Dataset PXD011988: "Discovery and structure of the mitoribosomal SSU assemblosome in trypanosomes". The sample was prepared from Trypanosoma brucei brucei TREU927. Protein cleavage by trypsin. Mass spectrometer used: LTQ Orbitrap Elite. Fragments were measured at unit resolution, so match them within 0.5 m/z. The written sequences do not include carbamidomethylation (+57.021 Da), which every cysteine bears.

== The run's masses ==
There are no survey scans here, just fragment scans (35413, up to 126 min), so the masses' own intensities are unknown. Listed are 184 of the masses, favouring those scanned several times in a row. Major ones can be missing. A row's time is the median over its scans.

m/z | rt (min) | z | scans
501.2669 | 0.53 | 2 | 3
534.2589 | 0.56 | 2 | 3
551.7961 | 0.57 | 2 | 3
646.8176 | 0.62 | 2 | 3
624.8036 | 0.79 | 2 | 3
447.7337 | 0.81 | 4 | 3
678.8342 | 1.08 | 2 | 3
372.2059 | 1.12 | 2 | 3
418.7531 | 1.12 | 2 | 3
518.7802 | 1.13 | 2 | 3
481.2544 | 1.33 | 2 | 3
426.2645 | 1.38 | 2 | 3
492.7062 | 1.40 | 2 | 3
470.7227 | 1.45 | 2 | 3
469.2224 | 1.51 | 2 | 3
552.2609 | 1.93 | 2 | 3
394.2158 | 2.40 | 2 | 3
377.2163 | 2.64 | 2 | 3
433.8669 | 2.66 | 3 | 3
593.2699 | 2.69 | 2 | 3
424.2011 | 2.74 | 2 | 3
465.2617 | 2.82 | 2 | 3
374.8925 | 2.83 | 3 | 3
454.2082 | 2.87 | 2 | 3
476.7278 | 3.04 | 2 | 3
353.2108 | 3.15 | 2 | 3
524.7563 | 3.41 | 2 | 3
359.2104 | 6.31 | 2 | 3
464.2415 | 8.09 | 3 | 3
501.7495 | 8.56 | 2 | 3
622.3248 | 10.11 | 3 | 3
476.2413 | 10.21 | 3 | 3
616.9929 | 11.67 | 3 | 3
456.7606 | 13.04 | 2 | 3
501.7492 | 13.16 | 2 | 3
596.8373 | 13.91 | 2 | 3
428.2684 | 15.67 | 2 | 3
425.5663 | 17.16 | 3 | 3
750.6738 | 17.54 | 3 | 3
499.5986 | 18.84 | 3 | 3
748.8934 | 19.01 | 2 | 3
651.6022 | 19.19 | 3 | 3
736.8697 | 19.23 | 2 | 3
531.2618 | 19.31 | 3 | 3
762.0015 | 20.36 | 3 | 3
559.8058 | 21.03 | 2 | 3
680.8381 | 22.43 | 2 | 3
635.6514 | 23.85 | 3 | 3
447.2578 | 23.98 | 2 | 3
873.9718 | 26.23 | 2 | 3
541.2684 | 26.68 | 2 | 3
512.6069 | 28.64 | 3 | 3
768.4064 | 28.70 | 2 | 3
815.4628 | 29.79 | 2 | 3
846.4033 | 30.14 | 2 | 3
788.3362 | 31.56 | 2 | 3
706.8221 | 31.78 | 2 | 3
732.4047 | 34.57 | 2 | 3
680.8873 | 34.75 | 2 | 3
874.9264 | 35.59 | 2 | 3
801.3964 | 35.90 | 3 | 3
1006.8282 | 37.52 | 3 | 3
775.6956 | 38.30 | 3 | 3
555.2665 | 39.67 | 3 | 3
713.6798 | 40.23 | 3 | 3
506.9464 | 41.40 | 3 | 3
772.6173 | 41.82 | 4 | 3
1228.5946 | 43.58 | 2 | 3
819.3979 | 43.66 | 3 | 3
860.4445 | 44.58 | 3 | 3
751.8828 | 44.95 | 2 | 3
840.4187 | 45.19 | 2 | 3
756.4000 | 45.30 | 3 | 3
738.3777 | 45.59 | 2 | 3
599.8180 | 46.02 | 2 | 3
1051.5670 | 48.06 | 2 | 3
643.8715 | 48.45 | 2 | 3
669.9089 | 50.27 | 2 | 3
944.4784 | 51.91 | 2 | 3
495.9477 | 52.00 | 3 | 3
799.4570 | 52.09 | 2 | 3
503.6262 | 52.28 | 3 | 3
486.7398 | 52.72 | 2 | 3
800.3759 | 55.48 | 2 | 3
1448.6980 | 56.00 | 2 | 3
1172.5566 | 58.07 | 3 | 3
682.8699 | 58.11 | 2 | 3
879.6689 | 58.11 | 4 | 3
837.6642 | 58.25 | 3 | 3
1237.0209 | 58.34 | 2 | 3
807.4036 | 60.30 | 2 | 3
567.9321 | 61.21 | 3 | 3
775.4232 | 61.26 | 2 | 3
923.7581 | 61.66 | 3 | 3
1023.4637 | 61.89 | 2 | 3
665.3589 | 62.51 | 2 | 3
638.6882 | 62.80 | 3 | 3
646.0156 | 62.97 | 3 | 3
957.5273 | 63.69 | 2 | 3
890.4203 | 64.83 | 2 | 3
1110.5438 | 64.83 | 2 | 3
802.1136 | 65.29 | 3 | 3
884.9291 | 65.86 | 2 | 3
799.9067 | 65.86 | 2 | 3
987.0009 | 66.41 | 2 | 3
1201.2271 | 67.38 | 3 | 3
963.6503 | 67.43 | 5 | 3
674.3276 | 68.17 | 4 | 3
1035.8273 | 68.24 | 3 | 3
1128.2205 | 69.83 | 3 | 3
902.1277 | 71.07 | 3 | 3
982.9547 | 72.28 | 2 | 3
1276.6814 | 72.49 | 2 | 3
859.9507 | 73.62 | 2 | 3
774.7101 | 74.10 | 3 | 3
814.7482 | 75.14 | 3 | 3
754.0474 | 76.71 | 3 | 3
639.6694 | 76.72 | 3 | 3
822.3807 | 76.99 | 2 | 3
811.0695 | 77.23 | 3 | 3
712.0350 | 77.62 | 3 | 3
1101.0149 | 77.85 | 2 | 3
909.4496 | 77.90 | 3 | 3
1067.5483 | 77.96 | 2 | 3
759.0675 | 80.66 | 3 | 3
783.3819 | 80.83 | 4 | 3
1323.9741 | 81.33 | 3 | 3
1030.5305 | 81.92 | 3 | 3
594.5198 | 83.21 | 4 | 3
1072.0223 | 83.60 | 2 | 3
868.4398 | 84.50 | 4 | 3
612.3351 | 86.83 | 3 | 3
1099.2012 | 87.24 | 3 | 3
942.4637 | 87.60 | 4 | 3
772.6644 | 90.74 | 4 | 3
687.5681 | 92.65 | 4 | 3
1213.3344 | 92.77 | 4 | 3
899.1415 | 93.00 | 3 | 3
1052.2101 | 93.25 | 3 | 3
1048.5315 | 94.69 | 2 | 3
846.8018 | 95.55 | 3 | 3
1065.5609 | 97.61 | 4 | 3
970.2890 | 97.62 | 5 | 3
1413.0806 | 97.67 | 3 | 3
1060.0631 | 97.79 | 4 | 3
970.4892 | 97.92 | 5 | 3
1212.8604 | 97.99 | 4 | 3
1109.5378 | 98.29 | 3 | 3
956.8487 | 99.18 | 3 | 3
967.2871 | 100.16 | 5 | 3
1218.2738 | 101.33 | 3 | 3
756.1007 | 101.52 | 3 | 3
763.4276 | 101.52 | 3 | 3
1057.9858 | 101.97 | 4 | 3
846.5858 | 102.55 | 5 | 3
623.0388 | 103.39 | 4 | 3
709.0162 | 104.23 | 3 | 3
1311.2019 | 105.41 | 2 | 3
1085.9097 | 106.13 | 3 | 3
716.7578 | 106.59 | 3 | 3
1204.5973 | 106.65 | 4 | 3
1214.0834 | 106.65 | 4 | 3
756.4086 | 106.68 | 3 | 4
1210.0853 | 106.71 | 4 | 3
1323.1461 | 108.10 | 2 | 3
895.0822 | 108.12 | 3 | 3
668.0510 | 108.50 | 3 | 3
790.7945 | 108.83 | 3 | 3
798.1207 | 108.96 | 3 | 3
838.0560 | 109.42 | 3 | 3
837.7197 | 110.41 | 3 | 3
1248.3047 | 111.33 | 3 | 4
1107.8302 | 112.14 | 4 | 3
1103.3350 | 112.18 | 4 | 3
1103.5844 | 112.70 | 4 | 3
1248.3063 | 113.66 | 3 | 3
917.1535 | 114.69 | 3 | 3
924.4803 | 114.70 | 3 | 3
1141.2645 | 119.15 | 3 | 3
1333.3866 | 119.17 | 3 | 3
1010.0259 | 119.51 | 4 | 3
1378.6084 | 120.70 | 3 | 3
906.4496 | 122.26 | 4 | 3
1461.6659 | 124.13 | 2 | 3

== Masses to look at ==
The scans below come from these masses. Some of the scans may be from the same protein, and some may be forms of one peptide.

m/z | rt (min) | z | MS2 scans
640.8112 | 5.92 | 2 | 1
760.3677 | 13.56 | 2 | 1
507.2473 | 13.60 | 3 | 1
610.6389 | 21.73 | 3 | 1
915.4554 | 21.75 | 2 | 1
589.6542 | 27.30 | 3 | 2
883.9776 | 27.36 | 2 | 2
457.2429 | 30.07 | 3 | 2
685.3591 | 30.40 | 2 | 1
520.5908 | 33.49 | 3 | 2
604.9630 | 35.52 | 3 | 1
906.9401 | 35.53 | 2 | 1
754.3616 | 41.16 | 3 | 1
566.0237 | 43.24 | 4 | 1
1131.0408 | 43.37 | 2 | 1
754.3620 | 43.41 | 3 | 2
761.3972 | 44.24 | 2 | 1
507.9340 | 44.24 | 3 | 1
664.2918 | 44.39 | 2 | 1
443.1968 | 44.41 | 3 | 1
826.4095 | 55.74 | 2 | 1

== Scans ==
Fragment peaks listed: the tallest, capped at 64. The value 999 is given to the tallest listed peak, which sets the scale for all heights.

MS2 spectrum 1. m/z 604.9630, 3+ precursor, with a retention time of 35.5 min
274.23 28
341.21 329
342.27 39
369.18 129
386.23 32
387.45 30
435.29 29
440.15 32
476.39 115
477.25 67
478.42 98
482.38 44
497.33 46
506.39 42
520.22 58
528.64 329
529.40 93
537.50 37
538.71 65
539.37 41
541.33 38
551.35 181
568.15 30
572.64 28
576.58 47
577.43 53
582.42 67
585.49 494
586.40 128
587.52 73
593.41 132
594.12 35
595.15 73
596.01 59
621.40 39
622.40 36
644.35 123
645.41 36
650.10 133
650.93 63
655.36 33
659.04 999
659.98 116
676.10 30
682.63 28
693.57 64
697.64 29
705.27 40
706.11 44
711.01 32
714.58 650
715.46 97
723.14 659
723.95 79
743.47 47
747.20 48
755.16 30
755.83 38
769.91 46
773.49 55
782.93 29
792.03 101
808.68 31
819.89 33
Plausible peptides:
1) [-17.0265]-QSGIQFLTHYNTHQR, 99%
From: Enoyl-CoA hydratase/isomerase domain-containing protein (Tb11.01.1910, Q383R4)
Peak annotations: {"341.21": "a4", "369.18": "b4", "440.15": "y3", "478.42": "y7++", "497.33": "b5", "528.64": "y8++", "541.33": "y4", "585.49": "y9++", "644.35": "b6", "645.41": "b6 iso1", "650.10": "y10-H2O++", "655.36": "y5", "659.04": "y10++", "723.14": "y11++"}

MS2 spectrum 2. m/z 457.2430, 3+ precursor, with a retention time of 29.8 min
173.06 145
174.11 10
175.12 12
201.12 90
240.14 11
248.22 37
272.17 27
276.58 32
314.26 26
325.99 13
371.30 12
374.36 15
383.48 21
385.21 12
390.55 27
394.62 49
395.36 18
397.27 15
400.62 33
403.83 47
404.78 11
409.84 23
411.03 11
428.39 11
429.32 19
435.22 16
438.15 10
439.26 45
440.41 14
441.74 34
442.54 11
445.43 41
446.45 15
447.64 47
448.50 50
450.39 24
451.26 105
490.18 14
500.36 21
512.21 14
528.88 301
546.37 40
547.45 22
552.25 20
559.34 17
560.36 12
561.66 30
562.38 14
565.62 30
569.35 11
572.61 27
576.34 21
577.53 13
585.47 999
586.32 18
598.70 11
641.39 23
Plausible peptides:
1) SLLGPLMAHSDTK, 99%
From: Enoyl-CoA hydratase/isomerase domain-containing protein (Tb11.01.1910, Q383R4)
Peak annotations: {"173.06": "a2", "201.12": "b2", "248.22": "y2", "314.26": "b3", "500.36": "y9++", "528.88": "y10++", "585.47": "y11++"}

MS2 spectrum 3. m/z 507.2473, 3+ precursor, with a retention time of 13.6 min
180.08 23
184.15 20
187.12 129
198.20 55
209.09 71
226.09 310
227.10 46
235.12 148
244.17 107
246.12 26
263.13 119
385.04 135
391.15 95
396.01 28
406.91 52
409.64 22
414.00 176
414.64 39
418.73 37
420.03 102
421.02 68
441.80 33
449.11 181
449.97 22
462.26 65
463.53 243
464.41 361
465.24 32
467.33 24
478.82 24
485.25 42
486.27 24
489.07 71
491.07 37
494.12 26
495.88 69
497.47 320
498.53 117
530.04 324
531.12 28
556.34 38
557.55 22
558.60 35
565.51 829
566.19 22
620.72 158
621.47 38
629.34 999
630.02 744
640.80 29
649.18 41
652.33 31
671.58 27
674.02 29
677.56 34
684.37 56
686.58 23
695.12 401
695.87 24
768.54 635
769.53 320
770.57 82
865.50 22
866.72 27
Plausible peptides:
1) MMQAMSRPLNANR, 99%
From: Enoyl-CoA hydratase/isomerase domain-containing protein (Tb11.01.1910, Q383R4)
Peak annotations: {"235.12": "a2", "263.13": "b2", "391.15": "b3", "418.73": "b7++", "420.03": "y11+++", "462.26": "b4", "464.41": "y8++", "467.33": "b8++", "530.04": "y9++", "565.51": "y10++", "620.72": "y11-H2O++ or y11-NH3++", "629.34": "y11++", "684.37": "y6", "695.12": "y12++"}

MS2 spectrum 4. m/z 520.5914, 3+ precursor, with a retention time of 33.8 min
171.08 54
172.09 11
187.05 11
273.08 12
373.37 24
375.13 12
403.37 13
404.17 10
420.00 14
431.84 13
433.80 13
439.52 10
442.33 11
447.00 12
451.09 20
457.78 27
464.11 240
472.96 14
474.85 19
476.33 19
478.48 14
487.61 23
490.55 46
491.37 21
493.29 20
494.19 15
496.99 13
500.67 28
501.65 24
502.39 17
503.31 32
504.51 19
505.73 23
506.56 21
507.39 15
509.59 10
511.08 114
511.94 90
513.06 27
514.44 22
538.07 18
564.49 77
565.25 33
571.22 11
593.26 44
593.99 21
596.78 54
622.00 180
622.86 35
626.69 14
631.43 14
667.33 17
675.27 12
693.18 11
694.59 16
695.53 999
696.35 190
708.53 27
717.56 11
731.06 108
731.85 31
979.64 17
Plausible peptides:
1) VAFDFNDQLHPTR, 99%
From: Enoyl-CoA hydratase/isomerase domain-containing protein (Tb11.01.1910, Q383R4)
Peak annotations: {"171.08": "b2", "373.37": "y3", "464.11": "y11+++", "487.61": "y12+++", "564.49": "y9++", "622.00": "y10++", "695.53": "y11++", "731.06": "y12++"}

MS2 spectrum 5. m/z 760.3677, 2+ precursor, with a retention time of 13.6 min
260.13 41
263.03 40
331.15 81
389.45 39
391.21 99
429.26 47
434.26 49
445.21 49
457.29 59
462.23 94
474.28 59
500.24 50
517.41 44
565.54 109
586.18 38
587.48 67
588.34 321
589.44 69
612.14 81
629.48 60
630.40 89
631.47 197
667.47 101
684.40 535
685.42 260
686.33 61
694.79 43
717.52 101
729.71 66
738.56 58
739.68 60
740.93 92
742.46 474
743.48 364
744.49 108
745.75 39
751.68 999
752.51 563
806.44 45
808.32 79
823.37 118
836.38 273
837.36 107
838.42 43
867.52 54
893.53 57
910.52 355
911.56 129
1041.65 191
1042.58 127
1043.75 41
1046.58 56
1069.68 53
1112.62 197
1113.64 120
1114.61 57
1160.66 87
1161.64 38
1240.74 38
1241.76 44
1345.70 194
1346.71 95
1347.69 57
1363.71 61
Same neutral mass as scan 3, at another charge and at about the same time. The peaks in common include that scan's b2, b3, b4, y6, y10++, y11++ and y12++.
Plausible peptides:
1) MMQAMSRPLNANR, 99%
From: Enoyl-CoA hydratase/isomerase domain-containing protein (Tb11.01.1910, Q383R4)
Peak annotations: {"263.03": "b2", "391.21": "b3", "434.26": "a4", "445.21": "b4-NH3", "457.29": "y4-NH3", "462.23": "b4", "474.28": "y4", "565.54": "y10++", "587.48": "y5", "629.48": "y11++", "667.47": "y6-NH3", "684.40": "y6", "685.42": "y6 iso1", "694.79": "y12++", "751.68": "p-H2O++", "808.32": "a7", "836.38": "b7", "837.36": "b7 iso1", "910.52": "y8-NH3", "911.56": "y8-NH3 iso1", "1041.65": "y9-NH3", "1042.58": "y9-NH3 iso1", "1046.58": "b9", "1112.62": "y10-NH3", "1113.64": "y10-NH3 iso1", "1160.66": "b10", "1161.64": "b10 iso1", "1240.74": "y11-NH3", "1345.70": "b12", "1346.71": "b12 iso1"}

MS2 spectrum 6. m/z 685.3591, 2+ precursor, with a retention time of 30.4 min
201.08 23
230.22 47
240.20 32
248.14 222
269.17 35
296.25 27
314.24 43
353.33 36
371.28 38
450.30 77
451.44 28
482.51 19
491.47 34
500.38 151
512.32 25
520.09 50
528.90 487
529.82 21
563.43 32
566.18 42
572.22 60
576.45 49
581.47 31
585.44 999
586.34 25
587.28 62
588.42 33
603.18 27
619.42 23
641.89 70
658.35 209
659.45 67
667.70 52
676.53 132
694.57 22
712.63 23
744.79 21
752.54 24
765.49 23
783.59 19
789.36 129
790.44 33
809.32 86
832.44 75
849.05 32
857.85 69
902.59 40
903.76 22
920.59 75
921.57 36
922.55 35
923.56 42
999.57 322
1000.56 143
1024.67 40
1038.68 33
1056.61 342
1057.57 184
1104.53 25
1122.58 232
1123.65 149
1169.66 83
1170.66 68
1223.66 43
The same neutral mass as scan 2, in a different charge state. Shared peaks include scan 2's b2, b3, y2, y9++, y10++ and y11++.
Plausible peptides:
1) SLLGPLMAHSDTK, 99%
From: Enoyl-CoA hydratase/isomerase domain-containing protein (Tb11.01.1910, Q383R4)
Peak annotations: {"201.08": "b2", "230.22": "y2-H2O", "248.14": "y2", "296.25": "b3-H2O", "314.24": "b3", "353.33": "b4-H2O", "371.28": "b4", "500.38": "y9++", "528.90": "y10++", "563.43": "b6-H2O", "581.47": "b6", "585.44": "y11++", "587.28": "y5", "641.89": "y12++", "658.35": "y6", "659.45": "y6 iso1", "676.53": "p-H2O++", "765.49": "b8-H2O", "783.59": "b8", "789.36": "y7", "790.44": "y7 iso1", "920.59": "b9", "921.57": "b9 iso1", "999.57": "y9", "1000.56": "y9 iso1", "1056.61": "y10", "1057.57": "y10 iso1", "1104.53": "b11-H2O", "1122.58": "b11", "1123.65": "b11 iso1", "1169.66": "y11", "1170.66": "y11 iso1", "1223.66": "b12"}

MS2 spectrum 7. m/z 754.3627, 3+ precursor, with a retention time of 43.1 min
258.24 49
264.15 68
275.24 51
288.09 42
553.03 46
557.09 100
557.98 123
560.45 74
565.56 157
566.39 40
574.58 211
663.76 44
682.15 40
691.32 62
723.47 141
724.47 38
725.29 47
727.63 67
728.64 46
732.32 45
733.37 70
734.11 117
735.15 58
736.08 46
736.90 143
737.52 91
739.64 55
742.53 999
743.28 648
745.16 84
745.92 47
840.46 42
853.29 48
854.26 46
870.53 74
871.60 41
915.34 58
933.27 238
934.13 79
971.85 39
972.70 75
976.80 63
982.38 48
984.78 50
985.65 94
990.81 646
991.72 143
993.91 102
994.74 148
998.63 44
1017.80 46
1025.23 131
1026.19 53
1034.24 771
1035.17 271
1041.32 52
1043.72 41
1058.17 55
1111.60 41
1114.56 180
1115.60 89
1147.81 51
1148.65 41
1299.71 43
Plausible peptides:
1) GHSN[+0.9840]GRVPGVNAPFFGEFDQK, 75%
2) GHSNGRVPGVN[+0.9840]APFFGEFDQK, 10%
Localization is not certain.
From: Enoyl-CoA hydratase/isomerase domain-containing protein (Tb11.01.1910, Q383R4)
Peak annotations (best match): {"258.24": "y2-NH3", "264.15": "b3-H2O", "275.24": "y2", "557.98": "y9++", "565.56": "b12-H2O++", "574.58": "b12++", "723.47": "y6", "724.47": "y6 iso1", "870.53": "y7", "871.60": "y7 iso1", "933.27": "y17++", "990.81": "y18++", "993.91": "b19++", "1025.23": "y19-H2O++", "1034.24": "y19++", "1058.17": "b20++", "1114.56": "y9", "1115.60": "y9 iso1", "1147.81": "b12", "1148.65": "b12 iso1", "1299.71": "y11"}

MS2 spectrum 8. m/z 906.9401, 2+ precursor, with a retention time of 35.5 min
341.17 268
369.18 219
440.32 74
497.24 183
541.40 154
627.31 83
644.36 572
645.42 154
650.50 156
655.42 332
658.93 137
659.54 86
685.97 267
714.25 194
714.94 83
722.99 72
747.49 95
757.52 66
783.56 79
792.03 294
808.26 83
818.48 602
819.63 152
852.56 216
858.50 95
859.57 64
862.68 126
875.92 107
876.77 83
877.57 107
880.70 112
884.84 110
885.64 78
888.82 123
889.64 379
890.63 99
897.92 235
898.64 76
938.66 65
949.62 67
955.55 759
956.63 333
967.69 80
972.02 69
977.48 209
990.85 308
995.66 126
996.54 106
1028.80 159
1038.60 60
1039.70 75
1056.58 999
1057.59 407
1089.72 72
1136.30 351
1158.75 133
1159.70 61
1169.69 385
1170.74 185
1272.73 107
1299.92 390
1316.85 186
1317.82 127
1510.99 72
Same neutral mass as scan 1, at another charge and at about the same time. Shared peaks include scan 1's b4, b5, b6, y3, y4, y5, y10++ and y11++.
Plausible peptides:
1) [-17.0265]-QSGIQFLTHYNTHQR, 99%
From: Enoyl-CoA hydratase/isomerase domain-containing protein (Tb11.01.1910, Q383R4)
Peak annotations: {"341.17": "a4", "369.18": "b4", "440.32": "y3", "497.24": "b5", "541.40": "y4", "627.31": "b6-NH3", "644.36": "b6", "645.42": "b6 iso1", "655.42": "y5", "658.93": "y10++", "722.99": "y11++", "757.52": "b7", "808.26": "y13++", "818.48": "y6", "819.63": "y6 iso1", "858.50": "b8", "859.57": "b8 iso1", "897.92": "p-H2O++", "955.55": "y7", "956.63": "y7 iso1", "967.69": "a9", "977.48": "b9-H2O", "995.66": "b9", "1038.60": "y8-H2O", "1056.58": "y8", "1057.59": "y8 iso1", "1158.75": "b10", "1159.70": "b10 iso1", "1169.69": "y9", "1170.74": "y9 iso1", "1272.73": "b11", "1316.85": "y10", "1317.82": "y10 iso1"}

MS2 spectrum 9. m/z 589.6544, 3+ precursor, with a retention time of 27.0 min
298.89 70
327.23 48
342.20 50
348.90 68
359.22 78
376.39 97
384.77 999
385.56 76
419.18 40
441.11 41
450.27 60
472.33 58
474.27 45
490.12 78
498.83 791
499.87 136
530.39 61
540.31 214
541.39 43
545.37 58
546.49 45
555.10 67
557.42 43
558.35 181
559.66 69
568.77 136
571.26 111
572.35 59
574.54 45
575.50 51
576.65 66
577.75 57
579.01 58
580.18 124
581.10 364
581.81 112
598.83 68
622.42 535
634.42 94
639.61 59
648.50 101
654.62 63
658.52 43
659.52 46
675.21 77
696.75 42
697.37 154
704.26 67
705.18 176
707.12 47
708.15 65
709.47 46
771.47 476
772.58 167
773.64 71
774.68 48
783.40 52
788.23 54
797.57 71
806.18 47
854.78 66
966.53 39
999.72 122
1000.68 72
Plausible peptides:
1) RRPGEGDIDLSVLPSR, 99%
From: Enoyl-CoA hydratase/isomerase domain-containing protein (Tb11.01.1910, Q383R4)
Peak annotations: {"359.22": "y3", "384.77": "b7++", "450.27": "b4-NH3", "472.33": "y4", "498.83": "b9++", "571.26": "y5", "598.83": "b11++", "648.50": "b12++", "658.52": "y6", "705.18": "b13++", "771.47": "y7", "772.58": "y7 iso1", "999.72": "y9", "1000.68": "y9 iso1"}

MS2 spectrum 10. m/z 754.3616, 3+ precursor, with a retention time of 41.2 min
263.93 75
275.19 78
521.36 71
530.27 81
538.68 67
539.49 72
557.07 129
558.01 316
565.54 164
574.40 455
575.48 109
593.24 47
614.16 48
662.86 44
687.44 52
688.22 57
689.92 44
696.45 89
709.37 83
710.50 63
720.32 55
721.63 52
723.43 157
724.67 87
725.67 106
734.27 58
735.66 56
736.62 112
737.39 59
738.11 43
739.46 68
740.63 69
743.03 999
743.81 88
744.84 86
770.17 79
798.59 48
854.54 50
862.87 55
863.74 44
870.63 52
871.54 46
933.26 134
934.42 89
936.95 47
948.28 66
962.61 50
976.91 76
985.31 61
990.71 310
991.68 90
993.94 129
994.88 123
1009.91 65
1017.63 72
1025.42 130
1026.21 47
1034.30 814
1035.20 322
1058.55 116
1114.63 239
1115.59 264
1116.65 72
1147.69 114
Plausible peptides:
1) GHSN[+0.9840]GRVPGVNAPFFGEFDQK, 95%
From: Enoyl-CoA hydratase/isomerase domain-containing protein (Tb11.01.1910, Q383R4)
Peak annotations: {"275.19": "y2", "558.01": "y9++", "565.54": "b12-H2O++", "574.40": "b12++", "696.45": "b14++", "709.37": "b7", "723.43": "y6", "770.17": "b15++", "798.59": "b16++", "870.63": "y7", "933.26": "y17++", "962.61": "b10", "990.71": "y18++", "993.94": "b19++", "1017.63": "y8", "1034.30": "y19++", "1114.63": "y9", "1147.69": "b12"}

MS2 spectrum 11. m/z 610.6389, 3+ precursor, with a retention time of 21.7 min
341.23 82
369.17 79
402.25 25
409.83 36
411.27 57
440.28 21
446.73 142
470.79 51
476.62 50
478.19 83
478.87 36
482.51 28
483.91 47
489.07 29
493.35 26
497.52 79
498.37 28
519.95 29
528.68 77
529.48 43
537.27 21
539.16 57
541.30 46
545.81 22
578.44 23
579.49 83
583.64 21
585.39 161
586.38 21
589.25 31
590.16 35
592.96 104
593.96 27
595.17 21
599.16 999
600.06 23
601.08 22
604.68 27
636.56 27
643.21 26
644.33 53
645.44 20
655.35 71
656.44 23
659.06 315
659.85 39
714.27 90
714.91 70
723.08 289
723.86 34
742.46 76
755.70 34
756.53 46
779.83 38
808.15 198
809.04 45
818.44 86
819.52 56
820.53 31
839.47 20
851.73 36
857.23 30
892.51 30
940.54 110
Relative to scan 1, this peptide measures about 17.03 Da heavier. Shared peaks include that scan's y3, y4, y5, y7++, y9++, y10++ and y11++.
Plausible peptides:
1) QSGIQFLTHYNTHQR, 99%
From: Enoyl-CoA hydratase/isomerase domain-containing protein (Tb11.01.1910, Q383R4)
Peak annotations: {"440.28": "y3", "478.19": "y7++", "541.30": "y4", "579.49": "b10-H2O++", "585.39": "y9++", "655.35": "y5", "656.44": "y5 iso1", "659.06": "y10++", "714.27": "y11-H2O++ or y11-NH3++", "723.08": "y11++", "808.15": "y13++", "818.44": "y6", "819.52": "y6 iso1"}

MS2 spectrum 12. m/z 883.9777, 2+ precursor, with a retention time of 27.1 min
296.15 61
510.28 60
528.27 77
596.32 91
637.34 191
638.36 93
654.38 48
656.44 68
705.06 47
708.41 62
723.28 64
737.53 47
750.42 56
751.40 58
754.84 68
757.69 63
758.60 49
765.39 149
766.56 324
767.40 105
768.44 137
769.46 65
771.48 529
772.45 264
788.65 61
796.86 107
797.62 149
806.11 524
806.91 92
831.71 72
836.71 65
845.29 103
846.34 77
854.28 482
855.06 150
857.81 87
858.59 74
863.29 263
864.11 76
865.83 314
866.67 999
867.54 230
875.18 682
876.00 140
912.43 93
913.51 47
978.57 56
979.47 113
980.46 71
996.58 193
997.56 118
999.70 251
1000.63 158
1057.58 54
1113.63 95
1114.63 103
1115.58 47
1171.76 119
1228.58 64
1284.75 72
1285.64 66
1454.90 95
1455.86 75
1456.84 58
Plausible peptides:
1) RRPGEGDIDLSVLPSR, 99%
From: Enoyl-CoA hydratase/isomerase domain-containing protein (Tb11.01.1910, Q383R4)
Peak annotations: {"296.15": "b2-NH3", "596.32": "b5", "750.42": "b7-H2O", "751.40": "b7-NH3", "768.44": "b7", "769.46": "b7 iso1", "771.48": "y7", "772.45": "y7 iso1", "806.11": "y15++", "875.18": "p-H2O++", "978.57": "b9-H2O", "979.47": "b9-NH3", "980.46": "b9-NH3 iso1", "996.58": "b9", "997.56": "b9 iso1", "999.70": "y9", "1000.63": "y9 iso1", "1114.63": "y10", "1115.58": "y10 iso1", "1171.76": "y11", "1454.90": "y14", "1455.86": "y14 iso1"}

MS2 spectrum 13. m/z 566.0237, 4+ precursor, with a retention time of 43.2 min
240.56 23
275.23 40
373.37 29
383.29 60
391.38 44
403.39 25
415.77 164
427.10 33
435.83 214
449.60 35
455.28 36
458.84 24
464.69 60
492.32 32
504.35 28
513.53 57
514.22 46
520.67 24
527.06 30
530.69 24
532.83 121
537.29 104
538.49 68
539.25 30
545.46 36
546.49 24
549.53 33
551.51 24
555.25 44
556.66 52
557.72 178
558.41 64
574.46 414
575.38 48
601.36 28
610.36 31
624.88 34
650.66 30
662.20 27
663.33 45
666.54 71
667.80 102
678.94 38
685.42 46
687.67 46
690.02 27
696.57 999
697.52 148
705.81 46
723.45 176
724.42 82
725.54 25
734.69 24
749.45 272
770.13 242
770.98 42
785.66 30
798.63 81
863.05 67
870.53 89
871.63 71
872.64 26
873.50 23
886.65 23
Same neutral mass as scan 10, in a different charge state, but 2 min later. Shared peaks include scan 10's b12++, b14++, b15++, b16++, y2, y6, y7 and y9++.
Plausible peptides:
1) GHSN[+0.9840]GRVPGVNAPFFGEFDQK, 60%
2) GHSNGRVPGVN[+0.9840]APFFGEFDQK, 25%
Localization is not certain.
From: Enoyl-CoA hydratase/isomerase domain-containing protein (Tb11.01.1910, Q383R4)
Peak annotations (best match): {"275.23": "y2", "415.77": "b13+++", "435.83": "y7++", "532.83": "b16+++", "537.29": "y4", "557.72": "y9++", "574.46": "b12++", "610.36": "b6", "666.54": "y5", "696.57": "b14++", "723.45": "y6", "724.42": "y6 iso1", "770.13": "b15++", "798.63": "b16++", "870.53": "y7"}

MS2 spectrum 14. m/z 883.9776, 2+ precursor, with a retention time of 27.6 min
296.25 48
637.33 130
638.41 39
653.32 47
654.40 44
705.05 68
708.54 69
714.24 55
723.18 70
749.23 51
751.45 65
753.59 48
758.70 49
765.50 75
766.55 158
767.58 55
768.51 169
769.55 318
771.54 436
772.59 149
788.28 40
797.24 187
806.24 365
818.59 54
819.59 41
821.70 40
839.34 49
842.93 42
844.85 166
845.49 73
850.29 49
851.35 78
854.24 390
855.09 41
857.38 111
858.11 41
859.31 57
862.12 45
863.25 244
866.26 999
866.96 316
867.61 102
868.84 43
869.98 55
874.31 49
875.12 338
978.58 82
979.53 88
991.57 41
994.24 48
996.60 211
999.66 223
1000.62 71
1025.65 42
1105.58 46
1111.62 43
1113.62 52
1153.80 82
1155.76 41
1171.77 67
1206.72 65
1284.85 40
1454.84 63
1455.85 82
The same precursor as scan 12. Shared peaks include scan 12's b7, b9, y7, y9, y11, y14 and y15++.
Plausible peptides:
1) RRPGEGDIDLSVLPSR, 99%
From: Enoyl-CoA hydratase/isomerase domain-containing protein (Tb11.01.1910, Q383R4)
Peak annotations: {"296.25": "b2-NH3", "653.32": "b6", "751.45": "b7-NH3", "768.51": "b7", "771.54": "y7", "772.59": "y7 iso1", "797.24": "b15++ or y15-H2O++", "806.24": "y15++", "875.12": "p-H2O++", "978.58": "b9-H2O", "979.53": "b9-NH3", "996.60": "b9", "999.66": "y9", "1000.62": "y9 iso1", "1153.80": "y11-H2O", "1171.77": "y11", "1454.84": "y14"}

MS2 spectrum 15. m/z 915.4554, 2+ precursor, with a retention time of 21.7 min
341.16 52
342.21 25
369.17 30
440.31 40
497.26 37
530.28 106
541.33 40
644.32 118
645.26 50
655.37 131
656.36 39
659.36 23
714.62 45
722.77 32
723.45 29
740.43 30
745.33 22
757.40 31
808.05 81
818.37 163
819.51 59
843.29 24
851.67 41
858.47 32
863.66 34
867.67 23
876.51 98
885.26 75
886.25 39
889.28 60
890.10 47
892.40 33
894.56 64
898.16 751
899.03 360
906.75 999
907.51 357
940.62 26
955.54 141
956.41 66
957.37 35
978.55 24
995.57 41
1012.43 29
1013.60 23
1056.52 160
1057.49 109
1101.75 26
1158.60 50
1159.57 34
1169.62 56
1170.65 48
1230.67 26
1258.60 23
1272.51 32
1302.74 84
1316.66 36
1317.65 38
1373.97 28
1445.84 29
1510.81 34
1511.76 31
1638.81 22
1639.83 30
The same neutral mass as scan 11, at another charge and at about the same time. Shared peaks include scan 11's y3, y4, y5, y6 and y13++.
Plausible peptides:
1) QSGIQFLTHYNTHQR, 99%
From: Enoyl-CoA hydratase/isomerase domain-containing protein (Tb11.01.1910, Q383R4)
Peak annotations: {"369.17": "b4-NH3", "440.31": "y3", "497.26": "b5-NH3", "541.33": "y4", "644.32": "b6-NH3", "645.26": "b6-NH3 iso1", "655.37": "y5", "656.36": "y5 iso1", "757.40": "b7-NH3", "808.05": "y13++", "818.37": "y6", "819.51": "y6 iso1", "858.47": "b8-NH3", "906.75": "p-H2O++", "955.54": "y7", "956.41": "y7 iso1", "995.57": "b9-NH3", "1012.43": "b9", "1013.60": "b9 iso1", "1056.52": "y8", "1057.49": "y8 iso1", "1158.60": "b10-NH3", "1159.57": "b10-NH3 iso1", "1169.62": "y9", "1170.65": "y9 iso1", "1316.66": "y10", "1510.81": "b13-NH3", "1511.76": "b13-NH3 iso1", "1638.81": "b14-NH3"}

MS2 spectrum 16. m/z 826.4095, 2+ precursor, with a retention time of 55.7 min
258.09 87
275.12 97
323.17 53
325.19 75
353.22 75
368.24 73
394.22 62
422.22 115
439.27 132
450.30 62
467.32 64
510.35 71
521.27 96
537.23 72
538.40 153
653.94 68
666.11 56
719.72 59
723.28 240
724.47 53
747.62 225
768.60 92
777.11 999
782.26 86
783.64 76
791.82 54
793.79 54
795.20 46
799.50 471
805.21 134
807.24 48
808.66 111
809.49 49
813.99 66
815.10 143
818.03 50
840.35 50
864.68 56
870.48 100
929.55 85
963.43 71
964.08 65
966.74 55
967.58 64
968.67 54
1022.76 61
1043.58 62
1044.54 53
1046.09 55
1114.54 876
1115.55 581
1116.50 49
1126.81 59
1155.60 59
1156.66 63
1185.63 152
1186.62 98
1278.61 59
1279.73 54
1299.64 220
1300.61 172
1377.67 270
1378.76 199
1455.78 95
Relative to scan 10, the neutral mass is about 609.26 Da lighter. Recurring here: scan 10's y2, y6, y7 and y9. Moved by the same mass: scan 10's b10 to 353.22 (b4 here), b12 to 538.40 (b6 here).
Plausible peptides:
1) VPGVNAPFFGEFDQK, 99%
From: Enoyl-CoA hydratase/isomerase domain-containing protein (Tb11.01.1910, Q383R4)
Peak annotations: {"258.09": "y2-NH3", "275.12": "y2", "325.19": "a4", "353.22": "b4", "439.27": "a5", "450.30": "b5-NH3", "467.32": "b5", "510.35": "a6", "521.27": "b6-NH3", "537.23": "y4", "538.40": "b6", "723.28": "y6", "724.47": "y6 iso1", "777.11": "y14++", "782.26": "b8", "870.48": "y7", "929.55": "b9", "1114.54": "y9", "1185.63": "y10", "1186.62": "y10 iso1", "1299.64": "y11", "1300.61": "y11 iso1", "1377.67": "b13", "1378.76": "b13 iso1", "1455.78": "y13"}

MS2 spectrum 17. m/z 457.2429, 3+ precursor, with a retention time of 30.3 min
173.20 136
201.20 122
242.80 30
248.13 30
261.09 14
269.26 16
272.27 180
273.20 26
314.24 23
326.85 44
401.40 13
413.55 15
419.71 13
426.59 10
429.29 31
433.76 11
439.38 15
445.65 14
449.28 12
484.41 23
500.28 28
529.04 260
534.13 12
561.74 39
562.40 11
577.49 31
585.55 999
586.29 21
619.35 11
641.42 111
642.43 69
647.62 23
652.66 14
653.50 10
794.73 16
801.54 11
Same precursor as scan 2. The peaks in common include that scan's b2, b3, y2, y9++, y10++ and y11++.
Plausible peptides:
1) SLLGPLMAHSDTK, 90%
From: Enoyl-CoA hydratase/isomerase domain-containing protein (Tb11.01.1910, Q383R4)
Peak annotations: {"173.20": "a2", "201.20": "b2", "248.13": "y2", "314.24": "b3", "500.28": "y9++", "529.04": "y10++", "561.74": "b11++", "585.55": "y11++", "641.42": "y6-NH3 or y12++"}

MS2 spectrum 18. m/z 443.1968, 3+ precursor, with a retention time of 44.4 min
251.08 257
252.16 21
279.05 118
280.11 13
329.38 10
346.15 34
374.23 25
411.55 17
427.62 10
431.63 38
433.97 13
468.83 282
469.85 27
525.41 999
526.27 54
Plausible peptides:
1) DYIDYMHWGK, 99%
From: Enoyl-CoA hydratase/isomerase domain-containing protein (Tb11.01.1910, Q383R4)
Peak annotations: {"251.08": "a2", "279.05": "b2", "374.23": "b3-H2O", "468.83": "y7++", "525.41": "y8++"}

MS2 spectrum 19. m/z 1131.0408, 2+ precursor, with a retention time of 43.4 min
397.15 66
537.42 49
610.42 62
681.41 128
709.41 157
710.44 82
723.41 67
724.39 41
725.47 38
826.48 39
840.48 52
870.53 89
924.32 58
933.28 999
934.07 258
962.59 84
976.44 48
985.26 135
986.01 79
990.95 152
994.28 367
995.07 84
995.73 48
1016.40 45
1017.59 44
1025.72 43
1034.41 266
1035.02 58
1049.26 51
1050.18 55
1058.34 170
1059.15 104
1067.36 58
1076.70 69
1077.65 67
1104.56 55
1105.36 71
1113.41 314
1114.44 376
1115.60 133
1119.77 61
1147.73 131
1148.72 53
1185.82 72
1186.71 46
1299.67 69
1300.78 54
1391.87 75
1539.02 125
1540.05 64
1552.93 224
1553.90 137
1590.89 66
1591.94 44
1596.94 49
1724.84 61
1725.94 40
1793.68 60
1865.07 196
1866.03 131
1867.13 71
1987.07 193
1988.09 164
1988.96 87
The same neutral mass as scan 10, in a different charge state, but 2 min later. The peaks in common include scan 10's b19++, y6, y7, y8, y9, y17++, y18++ and y19++.
Plausible peptides:
1) GHSN[+0.9840]GRVPGVNAPFFGEFDQK, 99%
From: Enoyl-CoA hydratase/isomerase domain-containing protein (Tb11.01.1910, Q383R4)
Peak annotations: {"397.15": "b4", "537.42": "y4", "610.42": "b6", "681.41": "a7", "709.41": "b7", "710.44": "b7 iso1", "723.41": "y6", "826.48": "y15++", "870.53": "y7", "933.28": "y17++", "962.59": "b10", "985.26": "b19-H2O++", "990.95": "y18++", "994.28": "b19++", "1017.59": "y8", "1034.41": "y19++", "1058.34": "b20++", "1076.70": "b11", "1114.44": "y9", "1115.60": "y9 iso1", "1119.77": "a12", "1147.73": "b12", "1148.72": "b12 iso1", "1185.82": "y10", "1186.71": "y10 iso1", "1299.67": "y11", "1300.78": "y11 iso1", "1391.87": "b14", "1539.02": "b15", "1540.05": "b15 iso1", "1552.93": "y14", "1553.90": "y14 iso1", "1724.84": "b17", "1725.94": "b17 iso1", "1865.07": "y17", "1866.03": "y17 iso1", "1987.07": "b19", "1988.09": "b19 iso1"}

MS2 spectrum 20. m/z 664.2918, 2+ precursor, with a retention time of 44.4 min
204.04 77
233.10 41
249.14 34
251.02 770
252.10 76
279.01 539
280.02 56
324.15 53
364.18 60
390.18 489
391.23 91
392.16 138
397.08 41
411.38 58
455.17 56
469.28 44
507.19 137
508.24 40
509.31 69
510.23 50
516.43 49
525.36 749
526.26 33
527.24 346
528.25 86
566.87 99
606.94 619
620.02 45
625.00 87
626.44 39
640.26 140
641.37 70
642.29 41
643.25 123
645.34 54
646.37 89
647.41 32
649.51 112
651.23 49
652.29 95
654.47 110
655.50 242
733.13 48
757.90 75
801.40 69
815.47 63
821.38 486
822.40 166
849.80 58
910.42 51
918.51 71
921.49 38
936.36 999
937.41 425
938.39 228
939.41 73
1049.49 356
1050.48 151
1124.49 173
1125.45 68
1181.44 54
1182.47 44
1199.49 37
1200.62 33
Plausible peptides:
1) DYIDYMHWGK, 99%
From: Enoyl-CoA hydratase/isomerase domain-containing protein (Tb11.01.1910, Q383R4)
Peak annotations: {"204.04": "y2", "251.02": "a2", "279.01": "b2", "364.18": "a3", "390.18": "y3", "391.23": "y3 iso1", "392.16": "b3", "507.19": "b4", "508.24": "b4 iso1", "509.31": "y4-H2O", "525.36": "y8++", "527.24": "y4", "528.25": "y4 iso1", "606.94": "y9++", "640.26": "y5-H2O", "641.37": "y5-H2O iso1", "652.29": "b5-H2O", "655.50": "p-H2O++", "801.40": "b6", "821.38": "y6", "822.40": "y6 iso1", "910.42": "a7", "918.51": "y7-H2O", "936.36": "y7", "937.41": "y7 iso1", "938.39": "b7", "939.41": "b7 iso1", "1049.49": "y8", "1050.48": "y8 iso1", "1124.49": "b8", "1125.45": "b8 iso1", "1181.44": "b9", "1182.47": "b9 iso1"}

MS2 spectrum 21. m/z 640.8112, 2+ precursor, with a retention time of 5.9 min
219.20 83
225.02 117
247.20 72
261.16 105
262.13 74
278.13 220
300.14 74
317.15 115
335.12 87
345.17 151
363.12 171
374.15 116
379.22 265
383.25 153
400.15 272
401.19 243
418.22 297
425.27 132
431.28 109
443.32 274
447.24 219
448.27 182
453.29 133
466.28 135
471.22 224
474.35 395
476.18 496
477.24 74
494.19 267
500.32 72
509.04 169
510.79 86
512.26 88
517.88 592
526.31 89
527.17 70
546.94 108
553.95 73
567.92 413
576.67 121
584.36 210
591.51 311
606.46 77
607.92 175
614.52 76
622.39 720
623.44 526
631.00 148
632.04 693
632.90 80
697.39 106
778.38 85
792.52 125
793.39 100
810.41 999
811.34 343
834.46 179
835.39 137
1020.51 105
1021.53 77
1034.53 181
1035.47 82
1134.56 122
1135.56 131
Plausible peptides:
1) VFSHPEHWNK, 99%
From: Enoyl-CoA hydratase/isomerase domain-containing protein (Tb11.01.1910, Q383R4)
Peak annotations: {"219.20": "a2", "247.20": "b2", "261.16": "y2", "443.32": "a4", "447.24": "y3", "453.29": "b4-H2O", "471.22": "b4", "474.35": "y7++", "510.79": "b8++", "517.88": "y8++", "567.92": "b9++", "584.36": "y4", "591.51": "y9++", "632.04": "p-H2O++", "697.39": "b6", "810.41": "y6", "811.34": "y6 iso1", "834.46": "b7", "1020.51": "b8", "1021.53": "b8 iso1", "1034.53": "y8", "1035.47": "y8 iso1", "1134.56": "b9"}

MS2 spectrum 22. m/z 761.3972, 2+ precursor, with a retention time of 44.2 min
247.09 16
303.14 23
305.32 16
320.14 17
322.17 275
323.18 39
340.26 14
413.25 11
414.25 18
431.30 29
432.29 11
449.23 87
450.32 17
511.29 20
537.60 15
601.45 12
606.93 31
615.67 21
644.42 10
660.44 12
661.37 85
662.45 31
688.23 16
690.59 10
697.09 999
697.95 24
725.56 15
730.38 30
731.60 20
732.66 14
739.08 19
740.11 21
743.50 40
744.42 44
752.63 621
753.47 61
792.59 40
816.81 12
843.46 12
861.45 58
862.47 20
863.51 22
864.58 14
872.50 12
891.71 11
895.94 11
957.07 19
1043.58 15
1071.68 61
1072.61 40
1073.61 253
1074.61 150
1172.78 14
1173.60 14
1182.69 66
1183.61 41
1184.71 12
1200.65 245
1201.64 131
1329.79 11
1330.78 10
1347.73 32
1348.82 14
Plausible peptides:
1) EYRPLAMPIEFR, 99%
From: Enoyl-CoA hydratase/isomerase domain-containing protein (Tb11.01.1910, Q383R4)
Peak annotations: {"322.17": "y2", "431.30": "b3-H2O", "449.23": "b3", "450.32": "b3 iso1", "615.67": "y10++", "661.37": "y5", "662.45": "y5 iso1", "697.09": "y11++", "730.38": "b6", "752.63": "p-H2O++", "861.45": "b7", "862.47": "b7 iso1", "863.51": "y7", "864.58": "y7 iso1", "1071.68": "b9", "1072.61": "b9 iso1", "1073.61": "y9", "1074.61": "y9 iso1", "1182.69": "b10-H2O", "1200.65": "b10", "1201.64": "b10 iso1", "1347.73": "b11", "1348.82": "b11 iso1"}

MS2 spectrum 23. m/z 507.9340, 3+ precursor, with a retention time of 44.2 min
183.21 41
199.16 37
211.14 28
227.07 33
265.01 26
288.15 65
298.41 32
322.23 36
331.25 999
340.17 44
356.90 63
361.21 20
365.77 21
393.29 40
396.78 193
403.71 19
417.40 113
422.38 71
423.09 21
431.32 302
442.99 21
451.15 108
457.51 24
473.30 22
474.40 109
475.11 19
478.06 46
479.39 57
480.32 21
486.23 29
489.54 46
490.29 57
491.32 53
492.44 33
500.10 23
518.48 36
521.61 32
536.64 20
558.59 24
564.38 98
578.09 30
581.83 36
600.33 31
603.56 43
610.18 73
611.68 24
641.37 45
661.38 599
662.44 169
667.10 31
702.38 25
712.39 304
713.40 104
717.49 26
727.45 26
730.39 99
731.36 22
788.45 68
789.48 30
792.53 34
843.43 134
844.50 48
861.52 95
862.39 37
The same neutral mass as scan 22, at another charge and at about the same time. The peaks in common include scan 22's b6, b7, y2 and y5.
Plausible peptides:
1) EYRPLAMPIEFR, 90%
From: Enoyl-CoA hydratase/isomerase domain-containing protein (Tb11.01.1910, Q383R4)
Peak annotations: {"322.23": "y2", "331.25": "y5++", "396.78": "y6++", "431.32": "b7++", "451.15": "y3", "564.38": "y4", "641.37": "b5-H2O", "661.38": "y5", "662.44": "y5 iso1", "712.39": "b6-H2O", "713.40": "b6-H2O iso1", "730.39": "b6", "731.36": "b6 iso1", "792.53": "y6", "843.43": "b7-H2O", "844.50": "b7-H2O iso1", "861.52": "b7", "862.39": "b7 iso1"}

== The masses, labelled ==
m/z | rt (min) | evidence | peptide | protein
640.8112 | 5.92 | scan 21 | VFSHPEHWNK | Enoyl-CoA hydratase/isomerase domain-containing protein (Q383R4)
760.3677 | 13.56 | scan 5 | MMQAMSRPLNANR | Enoyl-CoA hydratase/isomerase domain-containing protein (Q383R4)
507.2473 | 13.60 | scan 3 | MMQAMSRPLNANR | Enoyl-CoA hydratase/isomerase domain-containing protein (Q383R4)
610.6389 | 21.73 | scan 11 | QSGIQFLTHYNTHQR | Enoyl-CoA hydratase/isomerase domain-containing protein (Q383R4)
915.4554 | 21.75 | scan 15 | QSGIQFLTHYNTHQR | Enoyl-CoA hydratase/isomerase domain-containing protein (Q383R4)
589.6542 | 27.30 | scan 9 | RRPGEGDIDLSVLPSR | Enoyl-CoA hydratase/isomerase domain-containing protein (Q383R4)
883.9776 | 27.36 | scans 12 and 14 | RRPGEGDIDLSVLPSR | Enoyl-CoA hydratase/isomerase domain-containing protein (Q383R4)
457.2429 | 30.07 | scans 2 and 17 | SLLGPLMAHSDTK | Enoyl-CoA hydratase/isomerase domain-containing protein (Q383R4)
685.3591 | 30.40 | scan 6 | SLLGPLMAHSDTK | Enoyl-CoA hydratase/isomerase domain-containing protein (Q383R4)
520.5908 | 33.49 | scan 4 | VAFDFNDQLHPTR | Enoyl-CoA hydratase/isomerase domain-containing protein (Q383R4)
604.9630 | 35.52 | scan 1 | [-17.0265]-QSGIQFLTHYNTHQR | Enoyl-CoA hydratase/isomerase domain-containing protein (Q383R4)
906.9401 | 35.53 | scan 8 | [-17.0265]-QSGIQFLTHYNTHQR | Enoyl-CoA hydratase/isomerase domain-containing protein (Q383R4)
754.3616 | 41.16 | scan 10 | GHSN[+0.9840]GRVPGVNAPFFGEFDQK | Enoyl-CoA hydratase/isomerase domain-containing protein (Q383R4)
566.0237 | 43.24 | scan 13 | GHSN[+0.9840]GRVPGVNAPFFGEFDQK (site uncertain) | Enoyl-CoA hydratase/isomerase domain-containing protein (Q383R4)
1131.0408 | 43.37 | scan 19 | GHSN[+0.9840]GRVPGVNAPFFGEFDQK | Enoyl-CoA hydratase/isomerase domain-containing protein (Q383R4)
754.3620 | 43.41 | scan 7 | GHSN[+0.9840]GRVPGVNAPFFGEFDQK (site uncertain) | Enoyl-CoA hydratase/isomerase domain-containing protein (Q383R4)
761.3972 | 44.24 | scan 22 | EYRPLAMPIEFR | Enoyl-CoA hydratase/isomerase domain-containing protein (Q383R4)
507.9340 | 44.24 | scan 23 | EYRPLAMPIEFR | Enoyl-CoA hydratase/isomerase domain-containing protein (Q383R4)
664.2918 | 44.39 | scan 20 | DYIDYMHWGK | Enoyl-CoA hydratase/isomerase domain-containing protein (Q383R4)
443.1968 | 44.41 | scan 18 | DYIDYMHWGK | Enoyl-CoA hydratase/isomerase domain-containing protein (Q383R4)
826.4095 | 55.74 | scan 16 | VPGVNAPFFGEFDQK | Enoyl-CoA hydratase/isomerase domain-containing protein (Q383R4)

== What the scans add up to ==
- Scans 1, 2, 3, 4, 5, 6, 7, 8, 9, 10, 11, 12, 13, 14, 15, 16, 17, 18, 19, 20, 21, 22 and 23: 10 peptides of Enoyl-CoA hydratase/isomerase domain-containing protein (Tb11.01.1910, Q383R4). These scans cover residues 33-44, 56-70, 76-85, 99-111, 160-169, 174-202 and 213-246 of its 1211 residues.